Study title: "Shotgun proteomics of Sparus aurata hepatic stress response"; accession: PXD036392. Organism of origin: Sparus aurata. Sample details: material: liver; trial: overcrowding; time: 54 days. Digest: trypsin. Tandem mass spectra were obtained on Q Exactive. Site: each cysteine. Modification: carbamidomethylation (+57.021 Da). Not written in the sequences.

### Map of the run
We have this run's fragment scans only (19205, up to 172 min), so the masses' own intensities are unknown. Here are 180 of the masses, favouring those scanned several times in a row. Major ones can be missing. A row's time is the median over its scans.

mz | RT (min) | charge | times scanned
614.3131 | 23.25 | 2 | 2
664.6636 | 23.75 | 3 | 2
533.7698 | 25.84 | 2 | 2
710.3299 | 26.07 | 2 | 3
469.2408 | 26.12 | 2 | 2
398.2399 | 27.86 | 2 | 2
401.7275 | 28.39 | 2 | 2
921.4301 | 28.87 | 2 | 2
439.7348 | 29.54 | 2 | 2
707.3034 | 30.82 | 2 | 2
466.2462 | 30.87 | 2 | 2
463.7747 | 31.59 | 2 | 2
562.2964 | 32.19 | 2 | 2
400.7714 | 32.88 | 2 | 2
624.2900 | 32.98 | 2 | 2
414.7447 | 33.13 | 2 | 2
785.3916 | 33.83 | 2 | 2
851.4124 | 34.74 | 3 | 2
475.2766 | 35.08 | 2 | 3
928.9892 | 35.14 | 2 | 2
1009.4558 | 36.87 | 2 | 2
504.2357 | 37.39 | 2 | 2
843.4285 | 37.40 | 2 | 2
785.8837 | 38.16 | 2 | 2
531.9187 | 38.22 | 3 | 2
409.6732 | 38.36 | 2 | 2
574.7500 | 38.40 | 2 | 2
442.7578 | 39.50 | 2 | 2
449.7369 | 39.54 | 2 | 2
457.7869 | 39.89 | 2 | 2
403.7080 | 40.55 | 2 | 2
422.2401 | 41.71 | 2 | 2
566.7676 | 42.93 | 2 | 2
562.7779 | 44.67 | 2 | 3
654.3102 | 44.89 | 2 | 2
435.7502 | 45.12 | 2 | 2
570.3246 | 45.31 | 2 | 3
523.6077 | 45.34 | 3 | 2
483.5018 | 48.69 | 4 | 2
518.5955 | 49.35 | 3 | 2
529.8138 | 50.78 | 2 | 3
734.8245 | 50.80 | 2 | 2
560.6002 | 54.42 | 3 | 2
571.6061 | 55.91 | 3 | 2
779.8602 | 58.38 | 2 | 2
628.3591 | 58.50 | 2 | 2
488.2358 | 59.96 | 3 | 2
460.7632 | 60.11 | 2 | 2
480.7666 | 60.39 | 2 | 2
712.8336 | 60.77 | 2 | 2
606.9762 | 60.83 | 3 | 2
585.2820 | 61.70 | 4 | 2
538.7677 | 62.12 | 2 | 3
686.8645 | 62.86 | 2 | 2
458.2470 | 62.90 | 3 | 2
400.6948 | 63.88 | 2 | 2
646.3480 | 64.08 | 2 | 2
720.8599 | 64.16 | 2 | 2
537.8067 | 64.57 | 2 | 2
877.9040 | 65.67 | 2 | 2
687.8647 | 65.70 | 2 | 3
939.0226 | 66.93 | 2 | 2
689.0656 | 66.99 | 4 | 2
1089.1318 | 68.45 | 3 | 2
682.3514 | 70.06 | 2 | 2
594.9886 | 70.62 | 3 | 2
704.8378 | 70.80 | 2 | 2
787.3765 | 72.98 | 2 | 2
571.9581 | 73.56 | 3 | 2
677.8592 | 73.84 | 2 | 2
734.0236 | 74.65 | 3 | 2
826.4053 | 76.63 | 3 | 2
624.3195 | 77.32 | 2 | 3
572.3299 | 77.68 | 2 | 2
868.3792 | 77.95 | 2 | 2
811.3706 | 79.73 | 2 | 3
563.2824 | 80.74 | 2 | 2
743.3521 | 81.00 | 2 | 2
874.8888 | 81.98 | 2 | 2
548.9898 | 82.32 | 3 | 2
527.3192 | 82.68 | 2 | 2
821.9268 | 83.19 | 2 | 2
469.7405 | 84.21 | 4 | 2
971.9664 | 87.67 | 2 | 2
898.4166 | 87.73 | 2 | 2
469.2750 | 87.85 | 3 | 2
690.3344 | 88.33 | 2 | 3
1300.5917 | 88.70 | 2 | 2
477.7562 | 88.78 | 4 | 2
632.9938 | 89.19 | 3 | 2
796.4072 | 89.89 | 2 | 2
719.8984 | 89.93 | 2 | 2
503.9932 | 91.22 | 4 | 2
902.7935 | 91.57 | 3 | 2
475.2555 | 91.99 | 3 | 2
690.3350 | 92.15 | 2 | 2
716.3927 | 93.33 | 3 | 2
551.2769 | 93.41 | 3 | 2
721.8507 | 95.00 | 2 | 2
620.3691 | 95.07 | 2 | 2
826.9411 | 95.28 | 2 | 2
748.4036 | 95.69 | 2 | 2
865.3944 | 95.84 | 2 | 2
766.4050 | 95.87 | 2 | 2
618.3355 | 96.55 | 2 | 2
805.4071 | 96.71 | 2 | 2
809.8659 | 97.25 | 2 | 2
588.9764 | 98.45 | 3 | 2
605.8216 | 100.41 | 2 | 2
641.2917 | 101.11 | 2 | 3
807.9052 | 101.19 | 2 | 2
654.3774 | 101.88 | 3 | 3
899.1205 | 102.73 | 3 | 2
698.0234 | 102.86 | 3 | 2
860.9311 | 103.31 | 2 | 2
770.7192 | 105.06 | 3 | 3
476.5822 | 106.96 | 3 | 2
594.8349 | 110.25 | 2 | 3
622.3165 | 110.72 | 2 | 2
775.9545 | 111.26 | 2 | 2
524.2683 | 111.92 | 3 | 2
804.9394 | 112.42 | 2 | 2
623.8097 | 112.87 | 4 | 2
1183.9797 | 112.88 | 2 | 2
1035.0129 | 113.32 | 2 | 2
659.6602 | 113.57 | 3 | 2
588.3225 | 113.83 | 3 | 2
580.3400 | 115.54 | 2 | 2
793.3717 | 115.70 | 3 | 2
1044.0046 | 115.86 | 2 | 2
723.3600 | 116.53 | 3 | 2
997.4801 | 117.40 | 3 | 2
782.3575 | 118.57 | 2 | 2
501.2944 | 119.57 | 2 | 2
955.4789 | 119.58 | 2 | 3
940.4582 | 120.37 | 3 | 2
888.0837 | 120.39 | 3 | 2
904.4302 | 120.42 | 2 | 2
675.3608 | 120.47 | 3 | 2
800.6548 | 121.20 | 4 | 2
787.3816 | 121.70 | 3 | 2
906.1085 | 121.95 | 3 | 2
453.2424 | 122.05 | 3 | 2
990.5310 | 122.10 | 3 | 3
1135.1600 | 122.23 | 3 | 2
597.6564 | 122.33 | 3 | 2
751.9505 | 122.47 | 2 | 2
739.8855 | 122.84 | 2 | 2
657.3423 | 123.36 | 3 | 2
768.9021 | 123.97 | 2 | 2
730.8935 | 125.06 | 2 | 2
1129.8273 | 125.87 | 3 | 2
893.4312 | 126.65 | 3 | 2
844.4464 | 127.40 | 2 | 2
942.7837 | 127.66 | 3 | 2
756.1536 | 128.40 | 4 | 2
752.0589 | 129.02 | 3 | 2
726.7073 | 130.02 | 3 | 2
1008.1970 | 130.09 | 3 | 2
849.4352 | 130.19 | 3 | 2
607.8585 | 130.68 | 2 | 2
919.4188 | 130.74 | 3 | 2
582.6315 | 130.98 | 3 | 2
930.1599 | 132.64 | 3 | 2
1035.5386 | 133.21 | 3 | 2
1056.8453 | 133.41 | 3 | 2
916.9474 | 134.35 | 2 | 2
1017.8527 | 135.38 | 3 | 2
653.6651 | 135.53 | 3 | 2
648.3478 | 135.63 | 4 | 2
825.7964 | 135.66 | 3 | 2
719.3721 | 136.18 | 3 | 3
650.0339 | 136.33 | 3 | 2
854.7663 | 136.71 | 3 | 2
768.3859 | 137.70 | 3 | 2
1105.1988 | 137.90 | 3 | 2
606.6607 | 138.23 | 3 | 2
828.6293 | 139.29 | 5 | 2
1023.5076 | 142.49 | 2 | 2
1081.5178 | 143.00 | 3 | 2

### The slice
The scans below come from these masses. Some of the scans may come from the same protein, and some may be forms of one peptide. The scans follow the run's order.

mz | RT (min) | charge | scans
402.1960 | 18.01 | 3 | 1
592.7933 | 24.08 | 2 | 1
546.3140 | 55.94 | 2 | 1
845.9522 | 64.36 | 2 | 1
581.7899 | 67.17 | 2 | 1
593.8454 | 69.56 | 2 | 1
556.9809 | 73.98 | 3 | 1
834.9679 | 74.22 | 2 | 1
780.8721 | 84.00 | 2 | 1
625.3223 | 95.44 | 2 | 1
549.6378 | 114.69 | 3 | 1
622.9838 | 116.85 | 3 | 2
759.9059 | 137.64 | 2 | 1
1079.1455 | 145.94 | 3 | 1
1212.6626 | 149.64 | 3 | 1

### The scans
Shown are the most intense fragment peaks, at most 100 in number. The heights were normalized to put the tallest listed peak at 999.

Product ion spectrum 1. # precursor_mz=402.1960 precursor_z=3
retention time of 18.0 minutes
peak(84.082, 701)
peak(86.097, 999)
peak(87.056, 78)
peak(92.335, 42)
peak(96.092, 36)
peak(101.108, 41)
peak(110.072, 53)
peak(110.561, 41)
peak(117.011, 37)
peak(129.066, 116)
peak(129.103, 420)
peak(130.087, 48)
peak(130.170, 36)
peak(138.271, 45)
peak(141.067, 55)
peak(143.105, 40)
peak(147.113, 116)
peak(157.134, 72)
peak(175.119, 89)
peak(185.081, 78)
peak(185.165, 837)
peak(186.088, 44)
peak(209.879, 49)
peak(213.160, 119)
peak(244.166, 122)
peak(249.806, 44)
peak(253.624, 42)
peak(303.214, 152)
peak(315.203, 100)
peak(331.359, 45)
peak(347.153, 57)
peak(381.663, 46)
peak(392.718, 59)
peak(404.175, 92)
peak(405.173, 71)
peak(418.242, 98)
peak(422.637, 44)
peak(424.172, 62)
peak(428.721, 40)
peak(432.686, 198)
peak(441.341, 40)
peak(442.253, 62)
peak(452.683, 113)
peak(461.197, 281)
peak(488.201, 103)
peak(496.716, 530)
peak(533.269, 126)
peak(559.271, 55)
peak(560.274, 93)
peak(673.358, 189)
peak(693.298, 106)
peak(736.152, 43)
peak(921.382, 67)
Proposed peptide: VIAGGNCDDRK - 99%
Identified fragments: 84.082 = imm K-NH3; 86.097 = imm L/I; 87.056 = imm N; 101.108 = imm K; 129.066 = internal-AG; 129.103 = y1-H2O; 130.087 = y1-NH3; 147.113 = y1; 185.165 = a2; 186.088 = internal-AGG; 213.160 = b2; 303.214 = y2; 347.153 = y5^2+; 404.175 = y6^2+; 418.242 = y3; 424.172 = y7-NH3^2+; 432.686 = y7^2+; 452.683 = y8-NH3^2+; 461.197 = y8^2+; 488.201 = y9-NH3^2+; 496.716 = y9^2+; 533.269 = y4; 693.298 = y5; 921.382 = y8

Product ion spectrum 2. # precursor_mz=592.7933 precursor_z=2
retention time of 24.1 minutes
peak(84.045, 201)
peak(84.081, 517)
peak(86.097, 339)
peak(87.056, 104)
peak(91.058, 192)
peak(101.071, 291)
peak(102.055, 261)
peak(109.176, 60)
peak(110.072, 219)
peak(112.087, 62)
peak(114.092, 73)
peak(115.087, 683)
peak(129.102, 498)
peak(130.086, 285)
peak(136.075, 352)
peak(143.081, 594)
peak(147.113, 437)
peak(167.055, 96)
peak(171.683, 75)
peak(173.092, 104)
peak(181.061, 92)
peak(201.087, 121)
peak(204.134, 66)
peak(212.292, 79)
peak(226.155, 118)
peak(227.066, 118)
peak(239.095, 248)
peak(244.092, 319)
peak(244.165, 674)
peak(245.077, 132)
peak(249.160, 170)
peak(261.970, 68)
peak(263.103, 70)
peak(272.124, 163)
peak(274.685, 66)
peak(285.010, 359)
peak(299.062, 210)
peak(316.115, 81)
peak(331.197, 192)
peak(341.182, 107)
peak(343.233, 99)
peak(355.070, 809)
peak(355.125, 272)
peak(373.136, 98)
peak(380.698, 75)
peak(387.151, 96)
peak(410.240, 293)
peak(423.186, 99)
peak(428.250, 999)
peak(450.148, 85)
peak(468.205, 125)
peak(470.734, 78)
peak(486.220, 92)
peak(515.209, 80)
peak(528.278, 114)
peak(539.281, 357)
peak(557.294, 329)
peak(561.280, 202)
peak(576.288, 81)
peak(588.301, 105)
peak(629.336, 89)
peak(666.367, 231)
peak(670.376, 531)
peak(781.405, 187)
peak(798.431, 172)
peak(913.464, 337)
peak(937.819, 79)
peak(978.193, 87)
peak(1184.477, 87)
Proposed peptide: AAEDQIEPSPK - 99%
Identified fragments: 84.045 = imm E-H2O; 84.081 = imm K-NH3; 86.097 = imm L/I; 101.071 = imm Q; 102.055 = imm E; 115.087 = a2; 129.102 = y1-H2O; 130.086 = y1-NH3; 143.081 = b2; 147.113 = y1; 173.092 = internal-AE-CO; 201.087 = internal-AE; 226.155 = y2-H2O; 227.066 = internal-ED-H2O; 244.092 = internal-DQ; 244.165 = y2; 245.077 = internal-ED; 272.124 = b3; 316.115 = internal-AED; 331.197 = y3; 355.125 = internal-EDQ-H2O; 373.136 = internal-EDQ; 387.151 = b4; 410.240 = y4-H2O; 428.250 = y4; 486.220 = internal-EDQI; 515.209 = b5; 539.281 = y5-H2O; 557.294 = y5; 670.376 = y6; 781.405 = y7-NH3; 798.431 = y7; 913.464 = y8

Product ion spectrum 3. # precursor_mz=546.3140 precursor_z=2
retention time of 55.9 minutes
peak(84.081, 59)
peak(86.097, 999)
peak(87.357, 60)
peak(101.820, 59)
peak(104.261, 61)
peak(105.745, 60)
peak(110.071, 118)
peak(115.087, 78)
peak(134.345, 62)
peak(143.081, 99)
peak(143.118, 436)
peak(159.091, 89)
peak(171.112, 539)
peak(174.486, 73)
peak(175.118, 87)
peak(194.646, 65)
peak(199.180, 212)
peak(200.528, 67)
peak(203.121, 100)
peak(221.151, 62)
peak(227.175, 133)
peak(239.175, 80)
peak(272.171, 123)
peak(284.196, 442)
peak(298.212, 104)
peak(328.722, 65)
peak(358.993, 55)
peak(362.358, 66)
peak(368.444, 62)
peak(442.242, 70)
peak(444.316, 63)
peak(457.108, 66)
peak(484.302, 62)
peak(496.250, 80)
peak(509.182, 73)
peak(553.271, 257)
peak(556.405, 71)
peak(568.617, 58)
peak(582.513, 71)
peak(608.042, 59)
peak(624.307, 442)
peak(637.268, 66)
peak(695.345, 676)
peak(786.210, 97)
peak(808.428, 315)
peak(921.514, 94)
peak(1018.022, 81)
Proposed peptide: AVILAAGYGTR - 99%
Identified fragments: 86.097 = imm L/I; 115.087 = internal-AA-CO; 143.081 = internal-AA; 143.118 = a2; 171.112 = b2; 175.118 = y1; 199.180 = internal-IL-CO; 227.175 = internal-IL; 284.196 = b3; 298.212 = internal-ILA; 496.250 = y4; 553.271 = y5; 624.307 = y6; 695.345 = y7; 808.428 = y8; 921.514 = y9

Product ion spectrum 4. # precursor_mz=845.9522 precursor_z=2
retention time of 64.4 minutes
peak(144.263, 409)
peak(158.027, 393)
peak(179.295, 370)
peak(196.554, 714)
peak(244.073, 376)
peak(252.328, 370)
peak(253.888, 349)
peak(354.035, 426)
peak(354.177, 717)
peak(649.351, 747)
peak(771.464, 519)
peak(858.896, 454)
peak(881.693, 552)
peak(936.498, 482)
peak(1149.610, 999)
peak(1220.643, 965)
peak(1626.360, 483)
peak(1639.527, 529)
Proposed peptide: GGVSAVAGGVSTVGSTVASK - 60%
Identified fragments: 354.177 = b5-H2O; 649.351 = y7; 936.498 = y10; 1149.610 = y13; 1220.643 = y14

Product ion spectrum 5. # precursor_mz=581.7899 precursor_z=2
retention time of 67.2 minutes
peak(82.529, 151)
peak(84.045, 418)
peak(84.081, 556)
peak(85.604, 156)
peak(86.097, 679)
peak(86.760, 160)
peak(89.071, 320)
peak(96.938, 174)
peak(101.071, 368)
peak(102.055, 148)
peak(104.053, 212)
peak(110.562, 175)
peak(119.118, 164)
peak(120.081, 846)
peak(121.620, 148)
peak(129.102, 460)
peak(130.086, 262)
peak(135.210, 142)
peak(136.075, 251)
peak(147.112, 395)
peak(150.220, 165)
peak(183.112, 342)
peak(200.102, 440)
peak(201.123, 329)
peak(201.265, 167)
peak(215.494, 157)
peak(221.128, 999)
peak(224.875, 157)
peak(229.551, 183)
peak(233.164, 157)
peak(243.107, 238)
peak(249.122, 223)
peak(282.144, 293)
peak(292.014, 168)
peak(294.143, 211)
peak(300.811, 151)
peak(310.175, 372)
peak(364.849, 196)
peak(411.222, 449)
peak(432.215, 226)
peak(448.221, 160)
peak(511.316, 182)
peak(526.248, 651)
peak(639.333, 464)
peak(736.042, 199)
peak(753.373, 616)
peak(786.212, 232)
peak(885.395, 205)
Proposed peptide: (-17.03)-QVAQNLDTYK - 99%
Identified fragments: 84.045 = a1; 84.081 = imm K-NH3; 86.097 = imm L/I; 101.071 = imm Q; 129.102 = y1-H2O; 130.086 = y1-NH3; 136.075 = imm Y; 147.112 = y1; 183.112 = a2; 282.144 = b3; 310.175 = y2; 411.222 = y3; 432.215 = y7-H2O^2+; 526.248 = y4; 639.333 = y5; 753.373 = y6

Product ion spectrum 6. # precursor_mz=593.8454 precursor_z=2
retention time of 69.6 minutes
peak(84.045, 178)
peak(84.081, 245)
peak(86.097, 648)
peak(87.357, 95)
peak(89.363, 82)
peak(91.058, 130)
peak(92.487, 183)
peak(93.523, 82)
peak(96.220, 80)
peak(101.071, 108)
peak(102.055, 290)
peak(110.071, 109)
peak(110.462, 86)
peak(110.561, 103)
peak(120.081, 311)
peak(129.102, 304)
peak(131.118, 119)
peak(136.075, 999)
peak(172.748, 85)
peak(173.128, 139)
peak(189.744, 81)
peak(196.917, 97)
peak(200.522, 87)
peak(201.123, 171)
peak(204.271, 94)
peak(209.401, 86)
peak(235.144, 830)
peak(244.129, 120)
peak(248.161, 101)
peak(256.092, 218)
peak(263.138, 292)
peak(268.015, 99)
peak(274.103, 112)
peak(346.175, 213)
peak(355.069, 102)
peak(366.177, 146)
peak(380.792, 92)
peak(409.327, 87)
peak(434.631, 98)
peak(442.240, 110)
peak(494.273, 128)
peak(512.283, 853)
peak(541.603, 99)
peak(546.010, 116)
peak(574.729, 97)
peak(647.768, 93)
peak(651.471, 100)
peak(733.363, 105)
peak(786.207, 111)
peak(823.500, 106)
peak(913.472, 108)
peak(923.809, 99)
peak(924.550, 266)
Proposed peptide: YVTVVLPGPNK - 90%
Identified fragments: 84.081 = imm K-NH3; 86.097 = imm L/I; 129.102 = y1-H2O; 136.075 = imm Y; 173.128 = internal-VT-CO; 201.123 = internal-VT; 235.144 = a2; 244.129 = y2-NH3; 263.138 = b2; 346.175 = b3-H2O; 366.177 = internal-PGPN; 512.283 = y5; 823.500 = y8; 924.550 = y9

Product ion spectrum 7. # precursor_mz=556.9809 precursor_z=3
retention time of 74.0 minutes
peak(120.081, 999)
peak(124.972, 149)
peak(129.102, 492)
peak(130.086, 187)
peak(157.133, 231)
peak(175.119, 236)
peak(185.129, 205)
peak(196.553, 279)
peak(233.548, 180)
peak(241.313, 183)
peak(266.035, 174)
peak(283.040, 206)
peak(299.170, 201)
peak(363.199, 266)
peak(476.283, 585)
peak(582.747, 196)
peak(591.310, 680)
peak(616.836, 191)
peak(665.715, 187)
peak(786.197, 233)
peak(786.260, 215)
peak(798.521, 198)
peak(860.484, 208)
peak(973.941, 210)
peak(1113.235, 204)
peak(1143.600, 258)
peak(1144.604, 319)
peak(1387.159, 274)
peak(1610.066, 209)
Proposed peptide: IANVKPADLGVDLTSR - 99%
Identified fragments: 157.133 = a2; 175.119 = y1; 185.129 = b2; 299.170 = b3; 363.199 = y3; 476.283 = y4; 591.310 = y5; 860.484 = y8; 1143.600 = y11; 1144.604 = y11 isotope

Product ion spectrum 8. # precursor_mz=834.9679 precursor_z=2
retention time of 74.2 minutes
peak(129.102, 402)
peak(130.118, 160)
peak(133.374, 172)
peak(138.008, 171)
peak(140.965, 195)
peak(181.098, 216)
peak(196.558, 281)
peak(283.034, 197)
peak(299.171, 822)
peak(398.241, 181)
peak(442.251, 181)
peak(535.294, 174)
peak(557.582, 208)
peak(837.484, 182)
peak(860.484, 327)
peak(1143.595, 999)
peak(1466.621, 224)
Same neutral mass as scan 7, at another charge and at about the same time. Recurring here: scan 7's b3, y8 and y11.
Proposed peptide: IANVKPADLGVDLTSR - 90%
Identified fragments: 299.171 = b3; 398.241 = b4; 860.484 = y8; 1143.595 = y11

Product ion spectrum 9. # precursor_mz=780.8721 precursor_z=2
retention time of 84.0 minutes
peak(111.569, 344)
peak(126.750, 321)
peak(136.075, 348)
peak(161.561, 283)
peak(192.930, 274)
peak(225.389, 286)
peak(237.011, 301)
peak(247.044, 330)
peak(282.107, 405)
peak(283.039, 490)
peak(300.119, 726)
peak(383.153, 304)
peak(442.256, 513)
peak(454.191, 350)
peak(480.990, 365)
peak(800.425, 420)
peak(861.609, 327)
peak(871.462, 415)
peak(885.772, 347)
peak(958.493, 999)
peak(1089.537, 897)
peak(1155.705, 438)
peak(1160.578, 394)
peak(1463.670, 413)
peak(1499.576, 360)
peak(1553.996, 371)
Proposed peptide: PSDTAMSASYLVYR - 99%
Identified fragments: 136.075 = imm Y; 282.107 = b3-H2O; 300.119 = b3; 383.153 = b4-H2O; 454.191 = b5-H2O; 800.425 = y6; 871.462 = y7; 958.493 = y8; 1089.537 = y9; 1160.578 = y10; 1463.670 = y13

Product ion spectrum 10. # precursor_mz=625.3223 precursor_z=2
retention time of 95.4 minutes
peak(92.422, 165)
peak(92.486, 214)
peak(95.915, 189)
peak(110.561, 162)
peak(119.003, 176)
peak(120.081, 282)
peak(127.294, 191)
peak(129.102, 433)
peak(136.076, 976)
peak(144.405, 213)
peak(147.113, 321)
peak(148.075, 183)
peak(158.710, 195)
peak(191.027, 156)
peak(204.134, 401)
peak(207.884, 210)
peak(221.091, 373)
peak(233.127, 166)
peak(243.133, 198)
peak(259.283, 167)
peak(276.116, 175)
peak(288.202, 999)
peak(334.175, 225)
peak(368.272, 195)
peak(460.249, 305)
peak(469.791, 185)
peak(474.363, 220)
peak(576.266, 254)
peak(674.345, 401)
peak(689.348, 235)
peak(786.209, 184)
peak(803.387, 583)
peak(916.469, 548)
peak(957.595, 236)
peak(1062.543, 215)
Proposed peptide: YGILEVDGDLR - 99%
Identified fragments: 136.076 = imm Y; 221.091 = b2; 243.133 = internal-LE; 288.202 = y2; 334.175 = b3; 460.249 = y4; 674.345 = y6; 803.387 = y7; 916.469 = y8

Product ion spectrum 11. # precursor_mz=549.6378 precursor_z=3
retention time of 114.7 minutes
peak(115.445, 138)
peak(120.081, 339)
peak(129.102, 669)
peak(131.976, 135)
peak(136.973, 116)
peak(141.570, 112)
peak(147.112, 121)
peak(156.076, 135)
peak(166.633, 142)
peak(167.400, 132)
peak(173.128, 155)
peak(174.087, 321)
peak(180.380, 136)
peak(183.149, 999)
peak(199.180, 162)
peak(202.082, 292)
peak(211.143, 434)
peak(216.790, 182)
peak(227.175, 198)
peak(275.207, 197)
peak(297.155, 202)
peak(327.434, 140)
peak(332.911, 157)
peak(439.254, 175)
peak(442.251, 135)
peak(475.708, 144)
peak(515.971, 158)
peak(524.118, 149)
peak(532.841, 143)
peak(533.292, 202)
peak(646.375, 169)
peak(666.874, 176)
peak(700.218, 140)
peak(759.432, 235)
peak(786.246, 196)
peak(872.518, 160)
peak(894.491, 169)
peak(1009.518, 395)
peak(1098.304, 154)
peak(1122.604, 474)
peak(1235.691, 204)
Proposed peptide: NSLPLLDTFIEEKK - 99%
Identified fragments: 120.081 = imm F; 129.102 = y1-H2O; 147.112 = y1; 174.087 = a2; 202.082 = b2; 275.207 = y2; 297.155 = b3-H2O; 439.254 = internal-PLLD; 533.292 = y4; 646.375 = y5; 666.874 = y11^2+; 894.491 = y7; 1009.518 = y8; 1122.604 = y9; 1235.691 = y10

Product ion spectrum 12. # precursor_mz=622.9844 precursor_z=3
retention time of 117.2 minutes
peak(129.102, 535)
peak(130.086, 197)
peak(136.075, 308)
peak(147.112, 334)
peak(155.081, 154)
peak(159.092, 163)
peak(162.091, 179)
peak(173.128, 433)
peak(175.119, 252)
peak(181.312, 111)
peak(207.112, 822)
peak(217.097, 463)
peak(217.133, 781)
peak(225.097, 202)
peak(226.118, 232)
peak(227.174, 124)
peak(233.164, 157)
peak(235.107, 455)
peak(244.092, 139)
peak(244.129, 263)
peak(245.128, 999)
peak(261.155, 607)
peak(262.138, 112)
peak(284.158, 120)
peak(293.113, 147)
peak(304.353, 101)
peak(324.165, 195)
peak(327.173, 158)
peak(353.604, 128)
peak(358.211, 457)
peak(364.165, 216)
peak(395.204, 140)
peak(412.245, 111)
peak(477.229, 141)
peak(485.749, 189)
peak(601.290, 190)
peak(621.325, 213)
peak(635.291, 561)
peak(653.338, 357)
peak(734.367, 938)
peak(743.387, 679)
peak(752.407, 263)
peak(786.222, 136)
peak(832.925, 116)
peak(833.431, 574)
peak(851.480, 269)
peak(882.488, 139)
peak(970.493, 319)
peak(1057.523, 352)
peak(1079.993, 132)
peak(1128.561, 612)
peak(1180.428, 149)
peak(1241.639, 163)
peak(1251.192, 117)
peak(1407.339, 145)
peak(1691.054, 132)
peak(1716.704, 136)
Proposed peptide: FSFPFLASHVVSASENK - 99%
Identified fragments: 129.102 = y1-H2O; 130.086 = y1-NH3; 147.112 = y1; 207.112 = a2; 217.097 = b2-H2O; 217.133 = internal-FP-CO; 225.097 = internal-SH; 235.107 = b2; 244.092 = internal-EN; 244.129 = y2-NH3; 245.128 = internal-FP; 261.155 = y2; 324.165 = internal-SHV; 358.211 = internal-PFL; 364.165 = b3-H2O; 395.204 = internal-ASHV; 477.229 = y4; 485.749 = y9^2+; 621.325 = y12^2+; 653.338 = internal-PFLASH; 734.367 = y7; 743.387 = y14^2+; 833.431 = y8; 970.493 = y9; 1057.523 = y10; 1128.561 = y11; 1241.639 = y12

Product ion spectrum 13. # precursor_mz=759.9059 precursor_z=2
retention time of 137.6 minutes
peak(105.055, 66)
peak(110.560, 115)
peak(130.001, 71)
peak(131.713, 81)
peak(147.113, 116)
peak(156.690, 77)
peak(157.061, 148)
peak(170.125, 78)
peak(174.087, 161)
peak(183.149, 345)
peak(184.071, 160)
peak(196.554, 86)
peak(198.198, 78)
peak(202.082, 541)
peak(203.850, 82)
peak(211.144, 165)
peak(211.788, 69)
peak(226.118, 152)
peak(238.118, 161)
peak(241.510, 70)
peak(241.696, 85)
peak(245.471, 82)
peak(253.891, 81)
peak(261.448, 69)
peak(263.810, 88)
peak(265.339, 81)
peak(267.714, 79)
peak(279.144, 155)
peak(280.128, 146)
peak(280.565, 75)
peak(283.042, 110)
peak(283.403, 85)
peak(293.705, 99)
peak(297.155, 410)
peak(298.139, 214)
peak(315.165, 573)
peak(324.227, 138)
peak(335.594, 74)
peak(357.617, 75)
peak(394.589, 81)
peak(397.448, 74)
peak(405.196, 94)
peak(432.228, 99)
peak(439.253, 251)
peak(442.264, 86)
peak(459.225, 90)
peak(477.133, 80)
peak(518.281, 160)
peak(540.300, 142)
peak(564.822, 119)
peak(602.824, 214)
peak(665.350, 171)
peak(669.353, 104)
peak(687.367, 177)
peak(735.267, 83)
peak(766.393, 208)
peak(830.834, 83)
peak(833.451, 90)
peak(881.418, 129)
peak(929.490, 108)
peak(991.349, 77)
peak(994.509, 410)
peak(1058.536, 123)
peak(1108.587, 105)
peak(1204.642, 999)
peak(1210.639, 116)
Relative to scan 11, the neutral mass is about 128.09 Da lighter. Recurring here: scan 11's b2 and y1. Moved by the same mass: that scan's y4 to 405.196 (y3 here), y5 to 518.281 (y4 here), y7 to 766.393 (y6 here), y8 to 881.418 (y7 here), y9 to 994.509 (y8 here).
Proposed peptide: NSLPLLDTFIEEK - 99%
Identified fragments: 147.113 = y1; 174.087 = a2; 183.149 = internal-LP-CO; 184.071 = b2-H2O; 202.082 = b2; 211.144 = internal-LP; 297.155 = b3-H2O; 298.139 = b3-NH3; 315.165 = b3; 324.227 = internal-LPL; 405.196 = y3; 439.253 = internal-PLLD; 518.281 = y4; 540.300 = internal-PLLDT; 602.824 = y10^2+; 665.350 = y5; 687.367 = internal-PLLDTF; 766.393 = y6; 881.418 = y7; 994.509 = y8; 1204.642 = y10

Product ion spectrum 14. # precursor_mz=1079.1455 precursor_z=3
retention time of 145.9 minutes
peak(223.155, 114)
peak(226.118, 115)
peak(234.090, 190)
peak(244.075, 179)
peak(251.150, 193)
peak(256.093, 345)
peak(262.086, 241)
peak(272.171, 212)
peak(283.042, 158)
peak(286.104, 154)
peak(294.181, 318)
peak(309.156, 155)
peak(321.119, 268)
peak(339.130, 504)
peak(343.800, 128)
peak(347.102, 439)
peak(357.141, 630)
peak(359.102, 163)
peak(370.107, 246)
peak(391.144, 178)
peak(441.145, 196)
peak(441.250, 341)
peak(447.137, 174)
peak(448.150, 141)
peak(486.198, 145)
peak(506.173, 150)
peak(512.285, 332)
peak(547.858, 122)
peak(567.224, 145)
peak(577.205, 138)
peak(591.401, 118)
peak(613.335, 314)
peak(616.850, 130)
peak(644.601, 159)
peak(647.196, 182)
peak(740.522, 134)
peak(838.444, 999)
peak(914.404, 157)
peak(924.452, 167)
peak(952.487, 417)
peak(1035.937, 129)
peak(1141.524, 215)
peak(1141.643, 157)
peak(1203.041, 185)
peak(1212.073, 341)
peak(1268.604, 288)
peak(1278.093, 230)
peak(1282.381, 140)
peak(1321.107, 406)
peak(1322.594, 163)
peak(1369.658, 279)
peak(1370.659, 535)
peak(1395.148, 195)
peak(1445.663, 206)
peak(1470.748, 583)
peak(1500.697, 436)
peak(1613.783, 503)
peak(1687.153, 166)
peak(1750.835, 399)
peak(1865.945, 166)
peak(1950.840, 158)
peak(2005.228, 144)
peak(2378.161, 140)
Proposed peptide: ADCTFSMSDEDLLHLMTGQMNPQTAFFK - 99%
Identified fragments: 294.181 = y2; 347.102 = b3; 441.250 = y3; 447.137 = internal-SDED; 448.150 = b4; 512.285 = y4; 577.205 = b5-H2O; 613.335 = y5; 838.444 = y7; 952.487 = y8; 1212.073 = y21^2+; 1268.604 = y11; 1321.107 = y23^2+; 1369.658 = y12; 1500.697 = y13; 1613.783 = y14; 1750.835 = y15

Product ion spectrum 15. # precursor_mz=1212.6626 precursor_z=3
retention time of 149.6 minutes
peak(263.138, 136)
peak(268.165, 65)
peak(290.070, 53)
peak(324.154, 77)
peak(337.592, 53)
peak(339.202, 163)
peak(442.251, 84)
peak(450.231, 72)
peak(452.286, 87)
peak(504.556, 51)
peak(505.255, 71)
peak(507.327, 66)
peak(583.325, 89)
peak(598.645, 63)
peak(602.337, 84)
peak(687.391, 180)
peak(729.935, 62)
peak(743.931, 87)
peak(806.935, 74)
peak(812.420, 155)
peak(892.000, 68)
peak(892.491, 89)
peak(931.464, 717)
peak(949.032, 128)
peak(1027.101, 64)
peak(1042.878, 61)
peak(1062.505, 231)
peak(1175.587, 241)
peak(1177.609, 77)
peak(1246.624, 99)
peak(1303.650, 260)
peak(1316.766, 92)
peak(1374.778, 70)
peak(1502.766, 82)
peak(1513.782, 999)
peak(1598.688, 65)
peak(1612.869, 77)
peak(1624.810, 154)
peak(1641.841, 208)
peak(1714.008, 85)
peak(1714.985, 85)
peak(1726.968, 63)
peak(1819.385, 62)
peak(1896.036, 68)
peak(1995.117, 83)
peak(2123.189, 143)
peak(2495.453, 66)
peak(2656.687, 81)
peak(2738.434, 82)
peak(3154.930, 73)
Proposed peptide: YVFPPELDRPTLAIIGLVQPLGAIMPISEMQAR - 90%
Identified fragments: 263.138 = b2; 268.165 = internal-PLG; 324.154 = internal-PPE; 339.202 = internal-QPL; 452.286 = internal-PLGAI; 505.255 = y4; 583.325 = internal-PLGAIM; 806.935 = b14^2+; 812.420 = y15-H2O^2+; 931.464 = y8; 1062.505 = y9; 1175.587 = y10; 1246.624 = y11; 1303.650 = y12; 1513.782 = y14; 1612.869 = b14; 1624.810 = y15-NH3; 1641.841 = y15; 1995.117 = b18; 2123.189 = b19

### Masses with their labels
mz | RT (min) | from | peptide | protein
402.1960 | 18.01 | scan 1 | VIAGGNCDDRK | ALDH4A1
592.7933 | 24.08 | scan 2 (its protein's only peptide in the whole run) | AAEDQIEPSPK | Retinoic acid receptor responder protein 2 (A0A671Y6D7) (rests on one peptide)
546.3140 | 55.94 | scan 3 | AVILAAGYGTR | Zgc:136439 (A0A671V241)
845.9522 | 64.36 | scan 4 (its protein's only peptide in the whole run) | GGVSAVAGGVSTVGSTVASK (uncertain) | Zgc:153675 (A0A671XZS8), if the peptide is right (rests on one peptide)
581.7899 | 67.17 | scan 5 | (-17.03)-QVAQNLDTYK | ALDH4A1
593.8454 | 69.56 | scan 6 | YVTVVLPGPNK | F-lectin (A0A190KRF1)
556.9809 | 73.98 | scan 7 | IANVKPADLGVDLTSR | ETFB
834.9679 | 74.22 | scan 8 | IANVKPADLGVDLTSR | ETFB
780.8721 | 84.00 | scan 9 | PSDTAMSASYLVYR | ALDH4A1
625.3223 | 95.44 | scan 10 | YGILEVDGDLR | Zgc:136439 (A0A671V241)
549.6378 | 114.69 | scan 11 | NSLPLLDTFIEEKK | Zgc:136439 (A0A671V241)
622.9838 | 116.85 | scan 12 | FSFPFLASHVVSASENK | Flavin-containing monooxygenase (A0A671V0K1)
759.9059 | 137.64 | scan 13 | NSLPLLDTFIEEK | Zgc:136439 (A0A671V241)
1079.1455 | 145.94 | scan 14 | ADCTFSMSDEDLLHLMTGQMNPQTAFFK | SCP2
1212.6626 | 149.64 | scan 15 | YVFPPELDRPTLAIIGLVQPLGAIMPISEMQAR | Flavin-containing monooxygenase (A0A671V0K1)

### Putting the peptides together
- Scans 1, 5 and 9: 3 peptides of L-glutamate gamma-semialdehyde dehydrogenase (ALDH4A1, A0A671VPN3). These scans cover residues 15-28, 78-87 and 196-206 of its 344 residues.
- Scans 3, 10, 11 and 13: 4 peptides of Zgc:136439 (zgc:136439, A0A671V241). These scans cover residues 3-13, 164-174 and 202-215 of its 274 residues.
- Scans 12 and 15: 2 peptides of Flavin-containing monooxygenase (LOC115592073, A0A671V0K1). These scans cover residues 366-382 and 388-420 of its 589 residues.